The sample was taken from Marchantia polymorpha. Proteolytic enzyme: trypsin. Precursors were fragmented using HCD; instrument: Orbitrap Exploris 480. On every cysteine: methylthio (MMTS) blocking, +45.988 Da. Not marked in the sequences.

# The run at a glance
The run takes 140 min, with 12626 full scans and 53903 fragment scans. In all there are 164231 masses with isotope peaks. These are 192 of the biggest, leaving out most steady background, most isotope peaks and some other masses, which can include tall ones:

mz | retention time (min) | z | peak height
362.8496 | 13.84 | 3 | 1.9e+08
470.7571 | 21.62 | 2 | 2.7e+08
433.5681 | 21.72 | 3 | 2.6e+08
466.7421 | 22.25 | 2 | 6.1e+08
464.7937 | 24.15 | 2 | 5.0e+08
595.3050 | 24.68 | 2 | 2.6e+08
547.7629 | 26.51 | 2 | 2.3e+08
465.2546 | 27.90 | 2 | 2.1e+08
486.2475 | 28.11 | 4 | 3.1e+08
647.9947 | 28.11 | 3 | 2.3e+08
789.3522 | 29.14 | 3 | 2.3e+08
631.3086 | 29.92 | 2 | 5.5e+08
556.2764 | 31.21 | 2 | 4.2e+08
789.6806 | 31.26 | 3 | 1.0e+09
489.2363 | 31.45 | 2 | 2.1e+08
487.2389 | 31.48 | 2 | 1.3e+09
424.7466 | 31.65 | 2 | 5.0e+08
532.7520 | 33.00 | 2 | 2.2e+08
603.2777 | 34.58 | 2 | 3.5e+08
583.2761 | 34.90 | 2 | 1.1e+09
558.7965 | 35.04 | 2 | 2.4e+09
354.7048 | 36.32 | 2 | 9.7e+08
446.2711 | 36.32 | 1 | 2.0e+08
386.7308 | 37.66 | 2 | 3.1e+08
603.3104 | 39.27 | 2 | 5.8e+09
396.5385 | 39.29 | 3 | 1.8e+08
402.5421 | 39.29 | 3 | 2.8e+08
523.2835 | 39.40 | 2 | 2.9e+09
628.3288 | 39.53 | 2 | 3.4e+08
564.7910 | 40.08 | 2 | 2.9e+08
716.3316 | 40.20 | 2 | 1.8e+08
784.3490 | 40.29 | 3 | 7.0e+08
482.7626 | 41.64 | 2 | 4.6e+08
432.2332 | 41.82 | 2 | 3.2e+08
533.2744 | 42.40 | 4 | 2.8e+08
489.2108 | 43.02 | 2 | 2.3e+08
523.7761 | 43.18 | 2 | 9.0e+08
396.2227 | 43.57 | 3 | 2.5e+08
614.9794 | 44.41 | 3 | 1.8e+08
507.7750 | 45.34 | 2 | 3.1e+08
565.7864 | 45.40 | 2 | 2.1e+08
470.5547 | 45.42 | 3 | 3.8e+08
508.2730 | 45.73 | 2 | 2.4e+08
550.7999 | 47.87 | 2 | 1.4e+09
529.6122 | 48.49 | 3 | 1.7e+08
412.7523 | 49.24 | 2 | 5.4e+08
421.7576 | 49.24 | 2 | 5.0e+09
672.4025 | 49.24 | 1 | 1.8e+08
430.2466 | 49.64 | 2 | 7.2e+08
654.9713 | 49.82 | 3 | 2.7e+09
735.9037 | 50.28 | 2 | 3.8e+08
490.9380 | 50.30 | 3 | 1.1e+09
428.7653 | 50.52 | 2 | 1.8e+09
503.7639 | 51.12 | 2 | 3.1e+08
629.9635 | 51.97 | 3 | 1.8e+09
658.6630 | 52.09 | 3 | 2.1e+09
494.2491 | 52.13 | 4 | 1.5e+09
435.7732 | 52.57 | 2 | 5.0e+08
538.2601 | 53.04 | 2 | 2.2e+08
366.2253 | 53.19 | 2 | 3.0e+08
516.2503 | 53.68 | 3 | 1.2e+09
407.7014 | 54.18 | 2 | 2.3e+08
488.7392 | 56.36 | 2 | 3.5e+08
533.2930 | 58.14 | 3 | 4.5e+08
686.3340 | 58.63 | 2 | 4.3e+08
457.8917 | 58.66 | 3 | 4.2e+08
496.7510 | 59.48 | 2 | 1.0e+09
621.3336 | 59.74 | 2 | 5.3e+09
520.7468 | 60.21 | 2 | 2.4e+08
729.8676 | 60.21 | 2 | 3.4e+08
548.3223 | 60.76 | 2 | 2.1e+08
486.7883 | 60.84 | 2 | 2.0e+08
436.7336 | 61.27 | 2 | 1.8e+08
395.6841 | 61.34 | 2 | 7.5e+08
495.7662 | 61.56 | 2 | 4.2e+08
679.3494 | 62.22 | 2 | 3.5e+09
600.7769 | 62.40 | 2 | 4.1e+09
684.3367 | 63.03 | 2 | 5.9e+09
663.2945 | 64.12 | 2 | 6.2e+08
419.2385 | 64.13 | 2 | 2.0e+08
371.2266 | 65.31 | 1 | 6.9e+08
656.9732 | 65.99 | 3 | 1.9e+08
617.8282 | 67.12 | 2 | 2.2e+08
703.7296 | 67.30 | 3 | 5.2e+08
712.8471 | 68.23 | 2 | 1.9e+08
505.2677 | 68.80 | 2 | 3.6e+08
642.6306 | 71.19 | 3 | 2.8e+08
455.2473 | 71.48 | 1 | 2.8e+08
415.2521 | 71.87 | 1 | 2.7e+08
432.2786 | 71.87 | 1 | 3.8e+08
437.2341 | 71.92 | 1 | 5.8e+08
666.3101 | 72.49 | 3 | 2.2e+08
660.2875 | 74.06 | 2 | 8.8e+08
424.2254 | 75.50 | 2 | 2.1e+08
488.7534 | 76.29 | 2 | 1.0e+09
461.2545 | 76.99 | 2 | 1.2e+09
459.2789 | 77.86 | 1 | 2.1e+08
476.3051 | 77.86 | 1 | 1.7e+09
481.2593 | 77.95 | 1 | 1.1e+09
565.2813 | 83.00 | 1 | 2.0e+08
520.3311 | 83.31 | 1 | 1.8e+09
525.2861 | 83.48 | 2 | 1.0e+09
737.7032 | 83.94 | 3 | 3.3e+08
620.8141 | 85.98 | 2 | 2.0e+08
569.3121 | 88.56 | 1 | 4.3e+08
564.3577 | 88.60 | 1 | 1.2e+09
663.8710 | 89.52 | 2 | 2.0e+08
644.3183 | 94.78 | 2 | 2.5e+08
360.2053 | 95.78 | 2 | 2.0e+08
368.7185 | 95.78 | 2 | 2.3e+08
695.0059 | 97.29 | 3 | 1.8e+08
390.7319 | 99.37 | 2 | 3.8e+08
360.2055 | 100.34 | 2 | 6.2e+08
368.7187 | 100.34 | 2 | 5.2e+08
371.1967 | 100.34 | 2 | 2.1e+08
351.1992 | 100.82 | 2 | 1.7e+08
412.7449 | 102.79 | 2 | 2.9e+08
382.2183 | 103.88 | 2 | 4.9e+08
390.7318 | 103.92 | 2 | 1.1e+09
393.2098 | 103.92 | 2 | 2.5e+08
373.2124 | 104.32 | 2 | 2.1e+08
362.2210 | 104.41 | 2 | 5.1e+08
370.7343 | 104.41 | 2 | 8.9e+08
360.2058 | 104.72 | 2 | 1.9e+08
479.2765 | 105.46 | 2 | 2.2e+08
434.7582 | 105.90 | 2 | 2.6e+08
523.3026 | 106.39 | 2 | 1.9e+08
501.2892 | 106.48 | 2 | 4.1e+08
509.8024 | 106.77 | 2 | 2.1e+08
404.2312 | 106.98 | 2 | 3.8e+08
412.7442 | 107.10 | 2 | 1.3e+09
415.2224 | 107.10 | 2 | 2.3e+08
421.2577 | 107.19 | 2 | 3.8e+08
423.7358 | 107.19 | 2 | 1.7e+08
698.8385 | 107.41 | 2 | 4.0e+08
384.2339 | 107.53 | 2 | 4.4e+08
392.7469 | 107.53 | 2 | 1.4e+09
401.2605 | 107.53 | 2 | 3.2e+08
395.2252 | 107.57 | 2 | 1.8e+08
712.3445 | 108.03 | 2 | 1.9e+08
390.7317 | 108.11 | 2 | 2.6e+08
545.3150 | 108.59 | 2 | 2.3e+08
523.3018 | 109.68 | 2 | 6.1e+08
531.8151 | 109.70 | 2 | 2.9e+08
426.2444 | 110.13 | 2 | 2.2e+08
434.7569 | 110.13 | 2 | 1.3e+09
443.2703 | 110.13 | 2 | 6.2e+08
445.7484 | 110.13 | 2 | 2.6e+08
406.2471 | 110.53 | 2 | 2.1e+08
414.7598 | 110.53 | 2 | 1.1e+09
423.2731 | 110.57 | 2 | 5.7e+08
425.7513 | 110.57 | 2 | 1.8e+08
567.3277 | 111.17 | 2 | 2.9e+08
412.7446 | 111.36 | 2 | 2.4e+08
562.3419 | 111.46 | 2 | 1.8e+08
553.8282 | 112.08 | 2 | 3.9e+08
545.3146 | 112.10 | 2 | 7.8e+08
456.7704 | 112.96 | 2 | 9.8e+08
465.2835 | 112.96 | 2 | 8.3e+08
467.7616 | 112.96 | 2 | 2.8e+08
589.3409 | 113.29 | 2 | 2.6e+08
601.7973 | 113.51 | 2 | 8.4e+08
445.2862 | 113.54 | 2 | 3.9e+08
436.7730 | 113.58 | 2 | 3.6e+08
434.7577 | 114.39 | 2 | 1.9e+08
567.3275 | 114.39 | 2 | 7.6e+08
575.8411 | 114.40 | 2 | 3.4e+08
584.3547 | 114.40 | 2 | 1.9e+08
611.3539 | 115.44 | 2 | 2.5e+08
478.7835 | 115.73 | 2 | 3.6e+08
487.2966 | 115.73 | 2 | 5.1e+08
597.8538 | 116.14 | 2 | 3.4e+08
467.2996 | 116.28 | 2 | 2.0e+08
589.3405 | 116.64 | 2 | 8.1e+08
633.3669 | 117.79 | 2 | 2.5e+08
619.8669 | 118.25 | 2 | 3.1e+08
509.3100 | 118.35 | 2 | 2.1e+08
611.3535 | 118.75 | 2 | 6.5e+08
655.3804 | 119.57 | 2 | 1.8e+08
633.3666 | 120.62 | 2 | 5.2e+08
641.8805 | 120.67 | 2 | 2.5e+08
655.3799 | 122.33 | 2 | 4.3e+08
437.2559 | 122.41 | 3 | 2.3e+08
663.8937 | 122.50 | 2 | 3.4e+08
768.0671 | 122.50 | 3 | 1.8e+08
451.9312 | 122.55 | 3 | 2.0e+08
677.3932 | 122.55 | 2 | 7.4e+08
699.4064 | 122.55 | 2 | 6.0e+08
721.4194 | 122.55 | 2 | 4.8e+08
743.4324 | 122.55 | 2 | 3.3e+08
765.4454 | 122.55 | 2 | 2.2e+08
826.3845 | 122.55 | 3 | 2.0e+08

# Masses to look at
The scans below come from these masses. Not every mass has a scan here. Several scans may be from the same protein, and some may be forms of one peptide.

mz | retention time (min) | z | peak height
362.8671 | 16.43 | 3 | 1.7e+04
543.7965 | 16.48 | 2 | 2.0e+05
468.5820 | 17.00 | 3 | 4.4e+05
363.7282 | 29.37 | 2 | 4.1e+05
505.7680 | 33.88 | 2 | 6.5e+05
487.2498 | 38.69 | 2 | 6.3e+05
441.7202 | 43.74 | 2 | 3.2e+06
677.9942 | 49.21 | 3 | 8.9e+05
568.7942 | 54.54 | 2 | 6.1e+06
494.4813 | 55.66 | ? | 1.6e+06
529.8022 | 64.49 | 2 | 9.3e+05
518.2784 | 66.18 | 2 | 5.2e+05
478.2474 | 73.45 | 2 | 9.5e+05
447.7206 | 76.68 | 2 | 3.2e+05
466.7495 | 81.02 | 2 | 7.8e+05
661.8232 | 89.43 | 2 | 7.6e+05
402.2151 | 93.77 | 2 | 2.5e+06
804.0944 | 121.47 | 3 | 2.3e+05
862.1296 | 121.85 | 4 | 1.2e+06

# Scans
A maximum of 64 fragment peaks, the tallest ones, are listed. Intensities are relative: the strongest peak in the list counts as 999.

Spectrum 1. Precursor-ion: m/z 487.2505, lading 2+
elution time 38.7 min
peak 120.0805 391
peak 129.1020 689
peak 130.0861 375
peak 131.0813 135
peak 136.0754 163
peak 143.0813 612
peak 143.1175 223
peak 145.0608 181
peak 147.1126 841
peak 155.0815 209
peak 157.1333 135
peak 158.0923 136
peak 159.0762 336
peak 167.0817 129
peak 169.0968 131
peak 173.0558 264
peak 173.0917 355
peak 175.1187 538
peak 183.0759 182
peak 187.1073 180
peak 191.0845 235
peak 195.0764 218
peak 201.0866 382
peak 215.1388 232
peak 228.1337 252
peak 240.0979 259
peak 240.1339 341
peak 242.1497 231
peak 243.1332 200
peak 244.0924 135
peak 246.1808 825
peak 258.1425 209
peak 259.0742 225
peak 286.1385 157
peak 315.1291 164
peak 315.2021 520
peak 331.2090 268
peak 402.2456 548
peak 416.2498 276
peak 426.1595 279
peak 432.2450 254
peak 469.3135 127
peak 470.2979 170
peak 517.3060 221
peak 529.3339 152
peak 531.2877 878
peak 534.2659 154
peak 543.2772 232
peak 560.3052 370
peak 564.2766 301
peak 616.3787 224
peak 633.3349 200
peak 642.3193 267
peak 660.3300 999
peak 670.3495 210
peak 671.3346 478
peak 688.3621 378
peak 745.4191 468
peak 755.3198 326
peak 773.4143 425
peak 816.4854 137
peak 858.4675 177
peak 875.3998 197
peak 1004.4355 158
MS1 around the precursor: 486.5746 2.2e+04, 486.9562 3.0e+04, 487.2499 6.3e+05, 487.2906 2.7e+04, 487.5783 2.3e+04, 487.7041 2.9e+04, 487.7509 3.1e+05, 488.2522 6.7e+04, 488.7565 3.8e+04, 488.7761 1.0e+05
First choice: EALEEAGVR (99%)
Protein: Nudix hydrolase domain-containing protein (AXG93_2841s1120, A0A176WR17)
Peak identities:
y1-NH3 158.0923
a2 173.0917
y1 175.1187
b2-H2O 183.0759
b2 201.0866
AGV internal 228.1337
y3 331.2090
y4 402.2456
y5 531.2877
y6-H2O 642.3193
y6 660.3300
y7 773.4143

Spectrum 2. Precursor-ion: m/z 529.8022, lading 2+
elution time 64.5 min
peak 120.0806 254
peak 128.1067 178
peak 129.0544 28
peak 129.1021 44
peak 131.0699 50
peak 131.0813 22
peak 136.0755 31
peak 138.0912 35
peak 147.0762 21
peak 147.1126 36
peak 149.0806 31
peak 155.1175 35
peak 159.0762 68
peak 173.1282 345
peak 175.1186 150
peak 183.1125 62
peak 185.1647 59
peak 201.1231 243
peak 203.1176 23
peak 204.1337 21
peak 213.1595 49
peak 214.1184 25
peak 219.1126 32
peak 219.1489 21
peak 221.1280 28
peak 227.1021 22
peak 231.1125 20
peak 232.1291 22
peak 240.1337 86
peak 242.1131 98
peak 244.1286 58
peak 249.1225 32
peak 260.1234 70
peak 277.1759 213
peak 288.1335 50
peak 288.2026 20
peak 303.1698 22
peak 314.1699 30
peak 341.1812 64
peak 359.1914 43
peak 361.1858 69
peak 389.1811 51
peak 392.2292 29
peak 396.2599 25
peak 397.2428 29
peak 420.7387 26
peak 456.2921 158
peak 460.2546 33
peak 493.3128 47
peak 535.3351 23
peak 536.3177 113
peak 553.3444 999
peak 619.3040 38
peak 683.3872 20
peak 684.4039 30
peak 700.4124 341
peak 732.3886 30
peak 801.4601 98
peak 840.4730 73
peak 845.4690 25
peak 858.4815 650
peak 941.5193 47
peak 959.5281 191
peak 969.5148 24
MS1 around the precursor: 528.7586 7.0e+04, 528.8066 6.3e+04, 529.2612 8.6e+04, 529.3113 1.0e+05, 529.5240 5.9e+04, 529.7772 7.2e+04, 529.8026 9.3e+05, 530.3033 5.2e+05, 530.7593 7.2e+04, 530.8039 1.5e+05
First choice: VTGTFPPLAR (99%)
Protein: Uncharacterized protein (AXG93_2997s1070, A0A176VRD3)
Peak identities:
Imm-F 120.0806
TG-CO internal 131.0813
TG internal 159.0762
a2 173.1282
y1 175.1186
b2-H2O 183.1125
b2 201.1231
TF-CO internal 221.1280
TF-H2O internal 231.1125
b3-H2O 240.1337
TGT-H2O internal 242.1131
TF internal 249.1225
TGT internal 260.1234
y5 2+ 277.1759
b4-H2O 341.1812
b4 359.1914
y7-H2O 2+ 392.2292
y8-H2O 2+ 420.7387
y4 456.2921
y5-NH3 536.3177
y5 553.3444
y6-NH3 683.3872
y6 700.4124
y7 801.4601
y8-H2O 840.4730
y8 858.4815
y9-H2O 941.5193
y9 959.5281

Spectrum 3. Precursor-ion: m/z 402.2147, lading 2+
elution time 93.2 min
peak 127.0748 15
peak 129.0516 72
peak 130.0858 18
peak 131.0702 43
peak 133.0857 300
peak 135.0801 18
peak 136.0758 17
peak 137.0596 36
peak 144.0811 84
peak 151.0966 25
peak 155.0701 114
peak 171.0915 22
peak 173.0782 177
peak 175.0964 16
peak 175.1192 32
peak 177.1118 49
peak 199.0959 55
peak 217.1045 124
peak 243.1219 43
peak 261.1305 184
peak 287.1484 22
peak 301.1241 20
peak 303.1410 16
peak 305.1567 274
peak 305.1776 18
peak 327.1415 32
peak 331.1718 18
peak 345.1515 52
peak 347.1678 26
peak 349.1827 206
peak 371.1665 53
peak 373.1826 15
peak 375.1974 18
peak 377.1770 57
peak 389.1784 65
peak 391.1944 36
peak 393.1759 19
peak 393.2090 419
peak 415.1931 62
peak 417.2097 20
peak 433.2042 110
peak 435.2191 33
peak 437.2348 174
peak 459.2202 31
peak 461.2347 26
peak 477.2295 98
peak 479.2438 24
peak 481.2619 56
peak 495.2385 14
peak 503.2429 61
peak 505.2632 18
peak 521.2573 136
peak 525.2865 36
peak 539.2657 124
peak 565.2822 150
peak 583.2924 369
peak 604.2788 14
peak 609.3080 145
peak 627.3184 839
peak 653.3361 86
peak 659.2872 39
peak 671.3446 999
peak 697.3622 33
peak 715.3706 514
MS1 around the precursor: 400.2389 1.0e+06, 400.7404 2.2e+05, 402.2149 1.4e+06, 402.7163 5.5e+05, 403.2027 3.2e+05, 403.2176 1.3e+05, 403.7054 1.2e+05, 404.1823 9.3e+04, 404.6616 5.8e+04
First choice: none found

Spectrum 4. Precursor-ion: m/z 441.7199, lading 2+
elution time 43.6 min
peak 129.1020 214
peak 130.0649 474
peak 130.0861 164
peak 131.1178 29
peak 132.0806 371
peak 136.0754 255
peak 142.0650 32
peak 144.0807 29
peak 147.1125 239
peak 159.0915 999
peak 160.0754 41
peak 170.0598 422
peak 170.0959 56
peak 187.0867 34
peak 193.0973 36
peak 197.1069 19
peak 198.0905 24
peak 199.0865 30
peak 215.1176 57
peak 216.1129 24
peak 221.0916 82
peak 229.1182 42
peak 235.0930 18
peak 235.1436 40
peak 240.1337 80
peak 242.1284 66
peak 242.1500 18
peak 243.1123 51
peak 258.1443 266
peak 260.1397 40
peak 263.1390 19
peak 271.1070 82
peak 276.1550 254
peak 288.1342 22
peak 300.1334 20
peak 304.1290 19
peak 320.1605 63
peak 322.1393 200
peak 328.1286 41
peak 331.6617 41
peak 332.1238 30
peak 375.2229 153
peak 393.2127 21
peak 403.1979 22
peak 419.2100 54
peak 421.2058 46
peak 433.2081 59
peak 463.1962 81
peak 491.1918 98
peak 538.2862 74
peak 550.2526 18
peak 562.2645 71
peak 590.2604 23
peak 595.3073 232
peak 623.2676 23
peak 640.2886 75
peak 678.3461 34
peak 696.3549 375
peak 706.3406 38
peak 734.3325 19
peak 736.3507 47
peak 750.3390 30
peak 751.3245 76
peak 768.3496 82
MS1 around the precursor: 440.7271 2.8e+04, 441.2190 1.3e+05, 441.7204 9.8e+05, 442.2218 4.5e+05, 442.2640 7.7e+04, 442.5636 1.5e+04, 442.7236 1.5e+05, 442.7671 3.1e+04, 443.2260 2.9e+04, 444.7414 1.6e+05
First choice: WTGYVEK (99%)
Protein: Uncharacterized protein (AXG93_2997s1070, A0A176VRD3)
Peak identities:
y1-H2O 129.1020
y1-NH3 130.0861
Imm-Y 136.0754
y1 147.1125
Imm-W 159.0915
GY-CO internal 193.0973
GY internal 221.0916
VE internal 229.1182
YV-CO internal 235.1436
y2-H2O 258.1443
a2 260.1397
YV internal 263.1390
y2 276.1550
b2 288.1342
TGY-H2O internal 304.1290
GYV internal 320.1605
TGY internal 322.1393
y3 375.2229
TGYV internal 421.2058
p-NH3 2+ 433.2081
y4 538.2862
y5 595.3073
y6-H2O 678.3461
y6 696.3549

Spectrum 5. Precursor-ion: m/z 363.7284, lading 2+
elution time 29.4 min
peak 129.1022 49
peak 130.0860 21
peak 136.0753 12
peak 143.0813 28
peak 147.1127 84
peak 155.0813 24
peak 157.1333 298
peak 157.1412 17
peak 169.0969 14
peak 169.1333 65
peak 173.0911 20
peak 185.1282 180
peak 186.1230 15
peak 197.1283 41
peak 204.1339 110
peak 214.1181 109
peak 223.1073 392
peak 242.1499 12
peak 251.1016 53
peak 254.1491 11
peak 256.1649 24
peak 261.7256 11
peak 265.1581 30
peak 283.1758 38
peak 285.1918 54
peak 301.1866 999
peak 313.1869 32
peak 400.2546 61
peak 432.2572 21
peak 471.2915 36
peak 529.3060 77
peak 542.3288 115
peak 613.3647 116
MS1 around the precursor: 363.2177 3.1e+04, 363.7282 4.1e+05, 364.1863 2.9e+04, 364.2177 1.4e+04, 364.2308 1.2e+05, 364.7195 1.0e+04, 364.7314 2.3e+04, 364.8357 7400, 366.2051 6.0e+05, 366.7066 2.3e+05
First choice: IAAAVPGK (99%)
Protein: DnaJ homolog subfamily C member 2 (AXG93_641s1050, A0A176W0R4)
Peak identities:
y1-H2O 129.1022
y1-NH3 130.0860
AA internal 143.0813
y1 147.1127
PG internal 155.0813
a2 157.1333
VP-CO internal 169.1333
b2 185.1282
y2-H2O 186.1230
VP internal 197.1283
y2 204.1339
AAA internal 214.1181
AAV internal 242.1499
VPG internal 254.1491
b3 256.1649
y3-H2O 283.1758
y3 301.1866
AAAV internal 313.1869
y4 400.2546
y5 471.2915
y6 542.3288
y7 613.3647

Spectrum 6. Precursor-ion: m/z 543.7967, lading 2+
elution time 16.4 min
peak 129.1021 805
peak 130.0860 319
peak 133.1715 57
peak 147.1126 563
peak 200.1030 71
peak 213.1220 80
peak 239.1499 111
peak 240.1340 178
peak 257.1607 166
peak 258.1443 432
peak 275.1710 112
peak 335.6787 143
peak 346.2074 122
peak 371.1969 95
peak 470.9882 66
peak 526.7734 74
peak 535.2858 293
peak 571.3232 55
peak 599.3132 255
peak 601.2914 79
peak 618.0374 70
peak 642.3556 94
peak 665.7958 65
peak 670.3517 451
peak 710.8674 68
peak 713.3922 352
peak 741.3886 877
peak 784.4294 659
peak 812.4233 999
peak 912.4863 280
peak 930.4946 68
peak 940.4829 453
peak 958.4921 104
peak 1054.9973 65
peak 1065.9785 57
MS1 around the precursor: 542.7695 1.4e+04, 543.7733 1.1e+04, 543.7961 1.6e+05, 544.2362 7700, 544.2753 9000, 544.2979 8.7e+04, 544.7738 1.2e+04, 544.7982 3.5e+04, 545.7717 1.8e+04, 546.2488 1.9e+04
First choice: RIAEEAAAQK (95%)
Protein: DnaJ homolog subfamily C member 2 (AXG93_641s1050, A0A176W0R4)
Peak identities:
y1-H2O 129.1021
y1-NH3 130.0860
y1 147.1126
AQ internal 200.1030
y2-H2O 257.1607
y2-NH3 258.1443
y2 275.1710
b6 2+ 335.6787
y3 346.2074
b7 2+ 371.1969
p-NH3 2+ 535.2858
b5 599.3132
a6 642.3556
b6 670.3517
a7 713.3922
b7 741.3886
a8 784.4294
b8 812.4233
a9 912.4863
y9 930.4946
b9 940.4829

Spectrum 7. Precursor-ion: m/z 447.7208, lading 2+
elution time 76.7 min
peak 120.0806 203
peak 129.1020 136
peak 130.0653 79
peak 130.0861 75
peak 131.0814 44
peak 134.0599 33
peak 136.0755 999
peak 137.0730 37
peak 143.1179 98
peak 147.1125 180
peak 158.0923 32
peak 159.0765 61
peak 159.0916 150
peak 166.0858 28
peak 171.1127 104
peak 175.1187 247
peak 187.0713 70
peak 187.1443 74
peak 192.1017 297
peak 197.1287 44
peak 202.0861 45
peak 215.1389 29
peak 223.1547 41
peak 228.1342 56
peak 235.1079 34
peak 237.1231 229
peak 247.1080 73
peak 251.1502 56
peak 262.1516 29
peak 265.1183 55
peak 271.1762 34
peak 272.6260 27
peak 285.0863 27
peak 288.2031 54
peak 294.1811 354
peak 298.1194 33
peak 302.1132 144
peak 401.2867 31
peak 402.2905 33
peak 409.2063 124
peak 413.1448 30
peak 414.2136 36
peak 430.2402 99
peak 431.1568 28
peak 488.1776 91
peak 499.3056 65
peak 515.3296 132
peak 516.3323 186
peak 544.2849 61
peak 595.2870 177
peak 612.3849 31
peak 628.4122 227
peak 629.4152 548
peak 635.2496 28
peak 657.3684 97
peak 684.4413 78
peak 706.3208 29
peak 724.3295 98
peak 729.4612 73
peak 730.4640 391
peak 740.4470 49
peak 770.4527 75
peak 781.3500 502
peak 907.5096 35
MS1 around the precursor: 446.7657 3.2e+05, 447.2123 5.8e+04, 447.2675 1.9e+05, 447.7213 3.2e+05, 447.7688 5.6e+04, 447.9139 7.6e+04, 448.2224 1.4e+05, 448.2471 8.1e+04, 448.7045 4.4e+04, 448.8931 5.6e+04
First choice: LGEWDFK (99%)
Protein: Nudix hydrolase domain-containing protein (AXG93_2841s1120, A0A176WR17)
Peak identities:
Imm-F 120.0806
y1-H2O 129.1020
y1-NH3 130.0861
a2 143.1179
y1 147.1125
Imm-W 159.0916
b2 171.1127
y2 294.1811
y3 409.2063
EWD-H2O internal 413.1448
EWD internal 431.1568
GEWD internal 488.1776
y4 595.2870
y5-H2O 706.3208
y5 724.3295
y6 781.3500
Likely also present: YTLNLLR, 2+, precursor 446.77. Ions: y1 175.1187, b2 265.1183, y2 288.2031, y3 401.2867, y4 515.3296, y5 628.4122, y6 729.4612

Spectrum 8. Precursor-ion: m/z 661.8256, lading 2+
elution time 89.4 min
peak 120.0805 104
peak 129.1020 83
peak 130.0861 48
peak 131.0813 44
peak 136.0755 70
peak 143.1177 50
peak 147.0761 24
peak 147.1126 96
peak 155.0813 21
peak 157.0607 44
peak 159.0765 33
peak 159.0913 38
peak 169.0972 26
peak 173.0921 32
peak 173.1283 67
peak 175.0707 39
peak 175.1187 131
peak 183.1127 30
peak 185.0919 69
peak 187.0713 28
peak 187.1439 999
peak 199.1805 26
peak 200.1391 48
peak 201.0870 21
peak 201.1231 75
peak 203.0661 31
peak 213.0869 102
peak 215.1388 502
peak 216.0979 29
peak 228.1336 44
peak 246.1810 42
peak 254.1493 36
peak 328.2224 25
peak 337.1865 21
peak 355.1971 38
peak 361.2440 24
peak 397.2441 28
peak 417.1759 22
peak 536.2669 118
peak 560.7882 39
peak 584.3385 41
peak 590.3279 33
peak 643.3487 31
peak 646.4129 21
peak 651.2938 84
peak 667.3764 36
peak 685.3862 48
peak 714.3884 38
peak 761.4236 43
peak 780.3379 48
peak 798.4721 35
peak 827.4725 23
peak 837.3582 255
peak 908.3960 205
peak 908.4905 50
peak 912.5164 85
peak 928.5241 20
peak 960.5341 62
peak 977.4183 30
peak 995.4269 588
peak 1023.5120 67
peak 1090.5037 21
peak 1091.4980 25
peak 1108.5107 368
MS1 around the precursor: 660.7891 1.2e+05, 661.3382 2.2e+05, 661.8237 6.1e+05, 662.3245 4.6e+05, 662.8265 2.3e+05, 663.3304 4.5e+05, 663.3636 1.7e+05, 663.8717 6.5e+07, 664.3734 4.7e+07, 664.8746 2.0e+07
First choice: TIISAGEDCLVR (99%)
Protein: Eukaryotic translation initiation factor 3 subunit I (AXG93_4022s1010, A0A176VZ51)
Peak identities:
SA-CO internal 131.0813
SA internal 159.0765
IS-CO internal 173.1283
y1 175.1187
IS-H2O internal 183.1127
GE internal 187.0713
a2 187.1439
IS internal 201.1231
b2 215.1388
SAG internal 216.0979
b3 328.2224
b4-H2O 397.2441
y4 536.2669
y5 651.2938
y6 780.3379
y7 837.3582
y8 908.3960
y9-H2O 977.4183
y9 995.4269
y10-H2O 1090.5037
y10-H2O isotope 1091.4980
y10 1108.5107

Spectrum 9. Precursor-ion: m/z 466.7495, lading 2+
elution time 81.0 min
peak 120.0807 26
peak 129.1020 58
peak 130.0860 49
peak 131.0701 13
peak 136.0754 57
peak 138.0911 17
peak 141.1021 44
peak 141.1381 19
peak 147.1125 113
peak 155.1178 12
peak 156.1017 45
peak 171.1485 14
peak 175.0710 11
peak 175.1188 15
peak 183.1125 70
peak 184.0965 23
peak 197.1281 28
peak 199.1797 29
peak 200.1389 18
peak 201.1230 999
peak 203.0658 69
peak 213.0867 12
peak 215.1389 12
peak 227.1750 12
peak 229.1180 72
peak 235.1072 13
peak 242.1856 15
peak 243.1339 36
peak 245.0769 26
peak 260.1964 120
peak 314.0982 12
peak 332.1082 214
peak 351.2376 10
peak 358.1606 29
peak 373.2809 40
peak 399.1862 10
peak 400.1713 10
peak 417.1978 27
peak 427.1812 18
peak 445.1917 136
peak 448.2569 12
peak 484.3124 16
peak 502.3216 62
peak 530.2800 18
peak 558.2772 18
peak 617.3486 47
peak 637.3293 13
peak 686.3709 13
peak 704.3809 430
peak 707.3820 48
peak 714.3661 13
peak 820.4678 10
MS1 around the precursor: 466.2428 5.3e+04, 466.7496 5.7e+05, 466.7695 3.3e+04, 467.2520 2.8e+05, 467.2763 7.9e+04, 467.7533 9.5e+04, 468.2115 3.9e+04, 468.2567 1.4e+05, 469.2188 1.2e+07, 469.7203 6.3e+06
First choice: DLSDELLK (99%)
Protein: Uncharacterized protein (MARPO_0075s0025, A0A2R6WM17)
Peak identities:
y1-H2O 129.1020
y1-NH3 130.0860
y1 147.1125
SD-CO internal 175.0710
LL-CO internal 199.1797
a2 201.1230
SD internal 203.0658
EL-CO internal 215.1389
LL internal 227.1750
b2 229.1180
y2-H2O 242.1856
EL internal 243.1339
DE internal 245.0769
y2 260.1964
SDE-H2O internal 314.0982
SDE internal 332.1082
DEL internal 358.1606
y3 373.2809
LSDE internal 445.1917
y4-H2O 484.3124
y4 502.3216
y5 617.3486
y6-H2O 686.3709
y6 704.3809

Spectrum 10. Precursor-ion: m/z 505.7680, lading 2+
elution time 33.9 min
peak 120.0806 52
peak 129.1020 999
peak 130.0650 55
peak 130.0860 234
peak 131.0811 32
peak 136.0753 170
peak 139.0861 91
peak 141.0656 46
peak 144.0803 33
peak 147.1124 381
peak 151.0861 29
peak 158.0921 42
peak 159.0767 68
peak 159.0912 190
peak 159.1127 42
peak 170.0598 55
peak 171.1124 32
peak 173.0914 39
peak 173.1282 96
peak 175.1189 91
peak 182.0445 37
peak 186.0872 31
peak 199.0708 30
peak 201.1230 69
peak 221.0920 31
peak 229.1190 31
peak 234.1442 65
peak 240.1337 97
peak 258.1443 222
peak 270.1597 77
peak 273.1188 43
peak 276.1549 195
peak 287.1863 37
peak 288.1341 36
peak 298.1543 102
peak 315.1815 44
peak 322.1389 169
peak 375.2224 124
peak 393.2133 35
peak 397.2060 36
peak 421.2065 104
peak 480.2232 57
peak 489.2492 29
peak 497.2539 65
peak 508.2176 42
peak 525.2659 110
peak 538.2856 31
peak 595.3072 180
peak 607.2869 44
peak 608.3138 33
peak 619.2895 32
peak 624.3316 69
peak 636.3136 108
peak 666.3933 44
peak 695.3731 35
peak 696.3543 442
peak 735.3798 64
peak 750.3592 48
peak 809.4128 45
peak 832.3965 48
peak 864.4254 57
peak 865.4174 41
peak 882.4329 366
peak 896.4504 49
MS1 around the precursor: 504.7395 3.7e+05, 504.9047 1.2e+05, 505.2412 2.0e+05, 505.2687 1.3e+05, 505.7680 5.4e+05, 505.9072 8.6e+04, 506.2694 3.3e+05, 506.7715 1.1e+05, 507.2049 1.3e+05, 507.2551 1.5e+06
Relative to scan 4, the neutral mass is about 128.10 Da heavier. Recurring here: scan 4's y1, y2, y3, y4, y5 and y6.
First choice: KWTGYVEK (99%)
Protein: Uncharacterized protein (AXG93_2997s1070, A0A176VRD3)
Peak identities:
y1-H2O 129.1020
y1-NH3 130.0860
TG-CO internal 131.0811
Imm-Y 136.0753
TG-H2O internal 141.0656
y1 147.1124
TG internal 159.0767
Imm-W 159.0912
VE-CO internal 201.1230
GY internal 221.0920
VE internal 229.1190
y2-H2O 258.1443
y2 276.1549
a2 287.1863
WT internal 288.1341
y5 2+ 298.1543
b2 315.1815
TGY internal 322.1389
y3 375.2224
TGYV internal 421.2065
p-NH3 2+ 497.2539
WTGY internal 508.2176
y4 538.2856
y5 595.3072
a5 608.3138
b5-NH3 619.2895
b5 636.3136
y6 696.3543
b6 735.3798
b7 864.4254
y7 882.4329

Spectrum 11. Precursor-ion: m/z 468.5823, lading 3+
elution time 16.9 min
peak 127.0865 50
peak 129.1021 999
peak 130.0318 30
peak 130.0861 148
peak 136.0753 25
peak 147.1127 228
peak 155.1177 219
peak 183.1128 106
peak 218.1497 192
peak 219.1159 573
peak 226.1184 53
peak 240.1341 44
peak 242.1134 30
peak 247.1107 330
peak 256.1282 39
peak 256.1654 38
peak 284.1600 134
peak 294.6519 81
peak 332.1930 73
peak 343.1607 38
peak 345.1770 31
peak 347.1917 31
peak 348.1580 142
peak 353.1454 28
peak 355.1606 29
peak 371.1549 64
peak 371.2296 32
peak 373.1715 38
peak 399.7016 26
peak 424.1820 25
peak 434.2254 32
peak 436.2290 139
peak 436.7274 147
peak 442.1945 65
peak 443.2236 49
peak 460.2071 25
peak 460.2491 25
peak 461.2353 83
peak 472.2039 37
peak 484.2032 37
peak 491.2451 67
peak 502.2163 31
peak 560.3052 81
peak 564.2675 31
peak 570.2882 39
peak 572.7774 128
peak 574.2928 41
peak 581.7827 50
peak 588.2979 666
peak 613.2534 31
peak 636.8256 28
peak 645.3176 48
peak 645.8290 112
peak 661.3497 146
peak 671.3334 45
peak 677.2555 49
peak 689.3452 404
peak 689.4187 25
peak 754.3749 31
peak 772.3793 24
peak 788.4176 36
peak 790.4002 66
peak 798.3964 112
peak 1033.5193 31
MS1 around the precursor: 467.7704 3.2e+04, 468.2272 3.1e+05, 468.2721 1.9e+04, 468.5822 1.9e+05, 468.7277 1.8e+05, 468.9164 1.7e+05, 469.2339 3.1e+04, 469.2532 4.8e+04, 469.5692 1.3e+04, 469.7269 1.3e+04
First choice: LKEDKETVENAK (99%)
Protein: RING-type E3 ubiquitin transferase (AXG93_3271s1270, A0A176VMP9)
Peak identities:
y1-H2O 129.1021
y1-NH3 130.0861
y1 147.1127
y2 218.1497
y3 332.1930
VEN internal 343.1607
y9 3+ 345.1770
KED-H2O internal 355.1606
b3 371.2296
KED internal 373.1715
y4-H2O 443.2236
y4 461.2353
EDKE internal 502.2163
y5 560.3052
y10-H2O 2+ 572.7774
y10 2+ 581.7827
y11-H2O 2+ 636.8256
y11 2+ 645.8290
y6 661.3497
y7-H2O 772.3793
y7 790.4002
y9 1033.5193

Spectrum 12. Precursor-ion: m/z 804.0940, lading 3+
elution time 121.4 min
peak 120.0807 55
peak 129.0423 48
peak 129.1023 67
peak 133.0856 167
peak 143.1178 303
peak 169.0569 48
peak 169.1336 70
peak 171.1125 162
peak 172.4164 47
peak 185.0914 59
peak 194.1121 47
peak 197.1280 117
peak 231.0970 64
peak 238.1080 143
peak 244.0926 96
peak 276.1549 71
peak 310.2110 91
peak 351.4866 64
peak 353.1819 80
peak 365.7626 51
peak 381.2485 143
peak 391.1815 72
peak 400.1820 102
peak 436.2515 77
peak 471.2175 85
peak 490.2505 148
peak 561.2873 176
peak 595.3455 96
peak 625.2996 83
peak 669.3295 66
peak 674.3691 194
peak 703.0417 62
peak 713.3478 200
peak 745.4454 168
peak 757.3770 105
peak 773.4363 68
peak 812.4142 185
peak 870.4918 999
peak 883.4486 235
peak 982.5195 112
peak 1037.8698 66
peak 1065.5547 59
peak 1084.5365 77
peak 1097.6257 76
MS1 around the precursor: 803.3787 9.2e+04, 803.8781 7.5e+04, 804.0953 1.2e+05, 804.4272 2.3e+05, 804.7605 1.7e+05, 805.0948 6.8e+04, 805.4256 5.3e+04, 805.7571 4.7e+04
First choice: AVGDQVLEAVTTENLPVLAVDEK (99%)
Protein: TPM domain-containing protein (AXG93_1842s1090, A0A176WGG9)
Peak identities:
y1-H2O 129.1023
a2 143.1178
PV-CO internal 169.1336
b2 171.1125
PV internal 197.1280
TE internal 231.0970
DQ internal 244.0926
y2 276.1549
LPV internal 310.2110
PVLA internal 381.2485
y3 391.1815
VGDQ internal 400.1820
b5 471.2175
y4 490.2505
y5 561.2873
PVLAVD internal 595.3455
y6 674.3691
y7 773.4363
b8 812.4142
y8 870.4918
b9 883.4486
b10 982.5195
b11-H2O 1065.5547
y10 1097.6257

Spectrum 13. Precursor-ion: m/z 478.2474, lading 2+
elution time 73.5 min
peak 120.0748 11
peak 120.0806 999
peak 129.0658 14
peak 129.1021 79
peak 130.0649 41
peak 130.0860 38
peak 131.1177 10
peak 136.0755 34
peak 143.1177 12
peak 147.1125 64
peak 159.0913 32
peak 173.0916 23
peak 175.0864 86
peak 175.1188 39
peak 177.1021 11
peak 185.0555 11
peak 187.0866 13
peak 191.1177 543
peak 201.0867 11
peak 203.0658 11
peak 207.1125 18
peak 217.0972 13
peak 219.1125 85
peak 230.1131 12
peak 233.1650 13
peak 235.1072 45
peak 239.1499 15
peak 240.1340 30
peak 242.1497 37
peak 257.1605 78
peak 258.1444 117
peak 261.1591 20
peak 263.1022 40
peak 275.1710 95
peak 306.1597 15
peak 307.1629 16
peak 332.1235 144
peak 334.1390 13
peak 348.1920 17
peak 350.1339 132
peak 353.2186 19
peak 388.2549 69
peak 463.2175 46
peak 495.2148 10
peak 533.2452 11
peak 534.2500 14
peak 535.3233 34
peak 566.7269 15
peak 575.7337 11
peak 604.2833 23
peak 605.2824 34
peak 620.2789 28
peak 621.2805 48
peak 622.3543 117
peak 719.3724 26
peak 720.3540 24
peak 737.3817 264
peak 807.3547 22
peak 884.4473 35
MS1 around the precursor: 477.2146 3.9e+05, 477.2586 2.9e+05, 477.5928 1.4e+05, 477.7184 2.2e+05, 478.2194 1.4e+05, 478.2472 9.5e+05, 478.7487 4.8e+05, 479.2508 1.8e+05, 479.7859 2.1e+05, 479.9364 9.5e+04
First choice: AFDSFLQK (99%)
Protein: DnaJ homolog subfamily C member 2 (AXG93_641s1050, A0A176W0R4)
Peak identities:
Imm-F 120.0806
y1-H2O 129.1021
y1-NH3 130.0860
y1 147.1125
DS-H2O internal 185.0555
a2 191.1177
DS internal 203.0658
SF-CO internal 207.1125
SF-H2O internal 217.0972
b2 219.1125
FL-CO internal 233.1650
SF internal 235.1072
LQ internal 242.1497
y2-H2O 257.1605
y2-NH3 258.1444
FL internal 261.1591
FD internal 263.1022
y2 275.1710
FDS-H2O internal 332.1235
b3 334.1390
SFL internal 348.1920
FDS internal 350.1339
y3 388.2549
DSFL internal 463.2175
y4 535.3233
y5 622.3543
y6-H2O 719.3724
y6-NH3 720.3540
y6 737.3817
y7 884.4473

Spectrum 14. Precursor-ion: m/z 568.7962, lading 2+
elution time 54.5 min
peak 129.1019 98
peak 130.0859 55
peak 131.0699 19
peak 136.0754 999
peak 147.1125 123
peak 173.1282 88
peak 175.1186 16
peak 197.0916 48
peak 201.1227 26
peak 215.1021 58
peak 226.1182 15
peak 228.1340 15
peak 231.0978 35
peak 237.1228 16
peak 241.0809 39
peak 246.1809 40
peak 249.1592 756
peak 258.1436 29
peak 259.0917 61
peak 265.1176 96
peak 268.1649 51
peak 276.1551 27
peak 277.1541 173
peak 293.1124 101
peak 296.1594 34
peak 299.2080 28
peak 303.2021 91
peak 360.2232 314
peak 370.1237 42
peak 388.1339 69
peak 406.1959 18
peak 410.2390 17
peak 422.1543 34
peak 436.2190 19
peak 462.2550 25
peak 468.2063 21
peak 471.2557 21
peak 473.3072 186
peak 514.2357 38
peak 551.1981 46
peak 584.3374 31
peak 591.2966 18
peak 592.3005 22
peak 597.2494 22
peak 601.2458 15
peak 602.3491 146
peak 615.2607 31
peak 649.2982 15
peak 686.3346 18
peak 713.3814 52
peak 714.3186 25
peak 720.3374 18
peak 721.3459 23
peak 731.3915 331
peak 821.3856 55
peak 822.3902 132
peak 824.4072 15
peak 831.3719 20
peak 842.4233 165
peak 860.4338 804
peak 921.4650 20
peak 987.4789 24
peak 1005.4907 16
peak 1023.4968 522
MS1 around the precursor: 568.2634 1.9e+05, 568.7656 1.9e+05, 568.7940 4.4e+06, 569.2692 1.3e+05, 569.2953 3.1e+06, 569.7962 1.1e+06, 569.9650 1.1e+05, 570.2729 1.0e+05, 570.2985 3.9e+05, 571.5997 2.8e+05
First choice: IYEEEIGGVK (99%)
Protein: Eukaryotic translation initiation factor 3 subunit I (AXG93_4022s1010, A0A176VZ51)
Peak identities:
y1-H2O 129.1019
y1-NH3 130.0859
Imm-Y 136.0754
y1 147.1125
IGG internal 228.1340
EE-CO internal 231.0978
EE-H2O internal 241.0809
y2 246.1809
a2 249.1592
EE internal 259.0917
YE-CO internal 265.1176
b2 277.1541
YE internal 293.1124
y3 303.2021
y4 360.2232
EEE-H2O internal 370.1237
EEE internal 388.1339
b3 406.1959
YEE internal 422.1543
y5 473.3072
YEEE internal 551.1981
y6-H2O 584.3374
y6 602.3491
y7-H2O 713.3814
y7 731.3915
y8-H2O 842.4233
y8 860.4338
y9-H2O 1005.4907
y9 1023.4968

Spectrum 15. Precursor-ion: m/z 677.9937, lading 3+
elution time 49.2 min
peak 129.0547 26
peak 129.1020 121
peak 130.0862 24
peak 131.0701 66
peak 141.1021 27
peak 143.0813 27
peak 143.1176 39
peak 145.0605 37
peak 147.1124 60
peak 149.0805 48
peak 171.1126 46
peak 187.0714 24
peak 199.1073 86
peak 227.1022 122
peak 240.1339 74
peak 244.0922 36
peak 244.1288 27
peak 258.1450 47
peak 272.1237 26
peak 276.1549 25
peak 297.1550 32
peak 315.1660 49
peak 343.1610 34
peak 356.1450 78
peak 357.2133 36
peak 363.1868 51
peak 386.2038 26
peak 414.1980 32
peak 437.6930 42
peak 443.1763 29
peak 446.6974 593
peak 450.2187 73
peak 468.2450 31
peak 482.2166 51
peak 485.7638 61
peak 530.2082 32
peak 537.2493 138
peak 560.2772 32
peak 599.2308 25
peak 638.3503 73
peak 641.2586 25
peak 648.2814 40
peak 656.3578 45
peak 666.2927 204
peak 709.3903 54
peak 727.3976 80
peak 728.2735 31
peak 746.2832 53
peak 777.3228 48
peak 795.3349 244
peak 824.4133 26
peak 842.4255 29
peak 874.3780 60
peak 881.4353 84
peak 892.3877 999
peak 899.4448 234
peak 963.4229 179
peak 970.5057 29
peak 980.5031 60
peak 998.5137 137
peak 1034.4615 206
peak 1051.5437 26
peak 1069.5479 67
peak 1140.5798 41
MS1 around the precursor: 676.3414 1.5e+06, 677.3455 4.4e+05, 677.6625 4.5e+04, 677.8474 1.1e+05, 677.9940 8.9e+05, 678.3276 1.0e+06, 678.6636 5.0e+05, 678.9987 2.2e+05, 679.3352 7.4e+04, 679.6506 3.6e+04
First choice: EKVEGLAN(+0.98)GVAAPEESSSEK (99%)
Protein: DnaJ homolog subfamily C member 2 (AXG93_641s1050, A0A176W0R4)
Peak identities:
y1-H2O 129.1020
y1-NH3 130.0862
AA internal 143.0813
GL-CO internal 143.1176
y1 147.1124
GL internal 171.1126
EG internal 187.0714
PE-CO internal 199.1073
PE internal 227.1022
b2-H2O 240.1339
AN(+0.98)G internal 244.0922
b2 258.1450
N(+0.98)GV internal 272.1237
y2 276.1549
AN(+0.98)GV internal 343.1610
PEE internal 356.1450
b3 357.2133
y3 363.1868
y8-H2O 2+ 437.6930
PEES internal 443.1763
y8 2+ 446.6974
y4 450.2187
b4-H2O 468.2450
y9 2+ 482.2166
PEESS internal 530.2082
y5 537.2493
b6-H2O 638.3503
y6-H2O 648.2814
b6 656.3578
y6 666.2927
b7-H2O 709.3903
b7 727.3976
y7-H2O 777.3228
y7 795.3349
b8-H2O 824.4133
b8 842.4255
y8-H2O 874.3780
b9-H2O 881.4353
y8 892.3877
b9 899.4448
y9 963.4229
b10-H2O 980.5031
b10 998.5137
y10 1034.4615
b11-H2O 1051.5437
b11 1069.5479
b12 1140.5798

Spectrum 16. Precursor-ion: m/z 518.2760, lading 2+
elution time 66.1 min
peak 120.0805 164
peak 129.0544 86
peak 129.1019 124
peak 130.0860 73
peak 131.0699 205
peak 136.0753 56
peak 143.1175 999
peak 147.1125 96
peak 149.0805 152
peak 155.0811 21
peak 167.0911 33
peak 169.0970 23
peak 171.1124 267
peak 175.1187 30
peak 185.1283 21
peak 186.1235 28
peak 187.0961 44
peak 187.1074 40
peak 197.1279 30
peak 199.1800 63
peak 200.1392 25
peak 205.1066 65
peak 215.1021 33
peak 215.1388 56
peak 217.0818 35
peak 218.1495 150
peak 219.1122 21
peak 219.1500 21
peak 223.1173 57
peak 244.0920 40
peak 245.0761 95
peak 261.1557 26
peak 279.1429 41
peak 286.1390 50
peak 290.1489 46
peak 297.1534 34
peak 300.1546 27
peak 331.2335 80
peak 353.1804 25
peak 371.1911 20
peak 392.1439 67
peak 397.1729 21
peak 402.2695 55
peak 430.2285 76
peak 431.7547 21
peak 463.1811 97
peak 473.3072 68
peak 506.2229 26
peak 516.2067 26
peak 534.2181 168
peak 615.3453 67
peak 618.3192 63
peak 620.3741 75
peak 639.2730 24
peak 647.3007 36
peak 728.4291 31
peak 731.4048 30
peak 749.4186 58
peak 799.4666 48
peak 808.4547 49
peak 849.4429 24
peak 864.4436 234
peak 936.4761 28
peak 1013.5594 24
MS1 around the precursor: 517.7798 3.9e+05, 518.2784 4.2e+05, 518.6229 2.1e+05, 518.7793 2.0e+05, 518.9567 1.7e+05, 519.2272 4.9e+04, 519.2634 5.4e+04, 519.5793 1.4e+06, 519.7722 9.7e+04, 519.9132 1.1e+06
First choice: VSAQEFLGGK (90%)
Protein: Tyrosinase copper-binding domain-containing protein (Mp_5g19980, A0AAF6BK96)
Peak identities:
Imm-F 120.0805
y1-H2O 129.1019
y1-NH3 130.0860
y1 147.1125
b2-H2O 169.0970
y2-H2O 186.1235
b2 187.1074
y3 261.1557
y8 849.4429
y9 936.4761

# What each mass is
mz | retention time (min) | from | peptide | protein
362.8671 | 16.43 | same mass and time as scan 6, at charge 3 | RIAEEAAAQK | DnaJ homolog subfamily C member 2 (A0A176W0R4)
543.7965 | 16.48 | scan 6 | RIAEEAAAQK | DnaJ homolog subfamily C member 2 (A0A176W0R4)
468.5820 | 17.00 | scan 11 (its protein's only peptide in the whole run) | LKEDKETVENAK | RING-type E3 ubiquitin transferase (A0A176VMP9) (rests on one peptide)
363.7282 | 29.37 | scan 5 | IAAAVPGK | DnaJ homolog subfamily C member 2 (A0A176W0R4)
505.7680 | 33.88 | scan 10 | KWTGYVEK | Uncharacterized protein (A0A176VRD3)
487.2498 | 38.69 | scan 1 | EALEEAGVR | Nudix hydrolase domain-containing protein (A0A176WR17)
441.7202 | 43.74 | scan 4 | WTGYVEK | Uncharacterized protein (A0A176VRD3)
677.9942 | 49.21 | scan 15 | EKVEGLAN(+0.98)GVAAPEESSSEK | DnaJ homolog subfamily C member 2 (A0A176W0R4)
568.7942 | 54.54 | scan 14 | IYEEEIGGVK | Eukaryotic translation initiation factor 3 subunit I (A0A176VZ51)
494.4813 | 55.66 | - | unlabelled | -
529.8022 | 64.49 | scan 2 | VTGTFPPLAR | Uncharacterized protein (A0A176VRD3)
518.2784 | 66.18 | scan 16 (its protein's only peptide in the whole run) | VSAQEFLGGK | Tyrosinase copper-binding domain-containing protein (A0AAF6BK96) (rests on one peptide)
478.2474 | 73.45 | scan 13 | AFDSFLQK | DnaJ homolog subfamily C member 2 (A0A176W0R4)
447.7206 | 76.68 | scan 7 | LGEWDFK | Nudix hydrolase domain-containing protein (A0A176WR17)
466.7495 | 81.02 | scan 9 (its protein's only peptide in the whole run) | DLSDELLK | Uncharacterized protein (A0A2R6WM17) (rests on one peptide)
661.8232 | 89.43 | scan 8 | TIISAGEDCLVR | Eukaryotic translation initiation factor 3 subunit I (A0A176VZ51)
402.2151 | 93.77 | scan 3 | unlabelled | -
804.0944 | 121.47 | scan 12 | AVGDQVLEAVTTENLPVLAVDEK | TPM domain-containing protein (A0A176WGG9)
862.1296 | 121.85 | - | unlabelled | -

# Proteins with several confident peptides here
- Scans 1 and 7: 2 peptides of Nudix hydrolase domain-containing protein (AXG93_2841s1120, A0A176WR17). These scans cover residues 284-292 and 299-305 of its 399 residues.
- Scans 2, 4 and 10: 3 peptides of Uncharacterized protein (AXG93_2997s1070, A0A176VRD3). These scans cover residues 84-93 and 97-104 of its 250 residues.
- Scans 5, 6, 13 and 15: 4 peptides of DnaJ homolog subfamily C member 2 (AXG93_641s1050, A0A176W0R4). These scans cover residues 402-411, 623-630, 670-689 and 745-752 of its 775 residues.
- Scans 8 and 14: 2 peptides of Eukaryotic translation initiation factor 3 subunit I (AXG93_4022s1010, A0A176VZ51). These scans cover residues 160-171 and 276-285 of its 326 residues.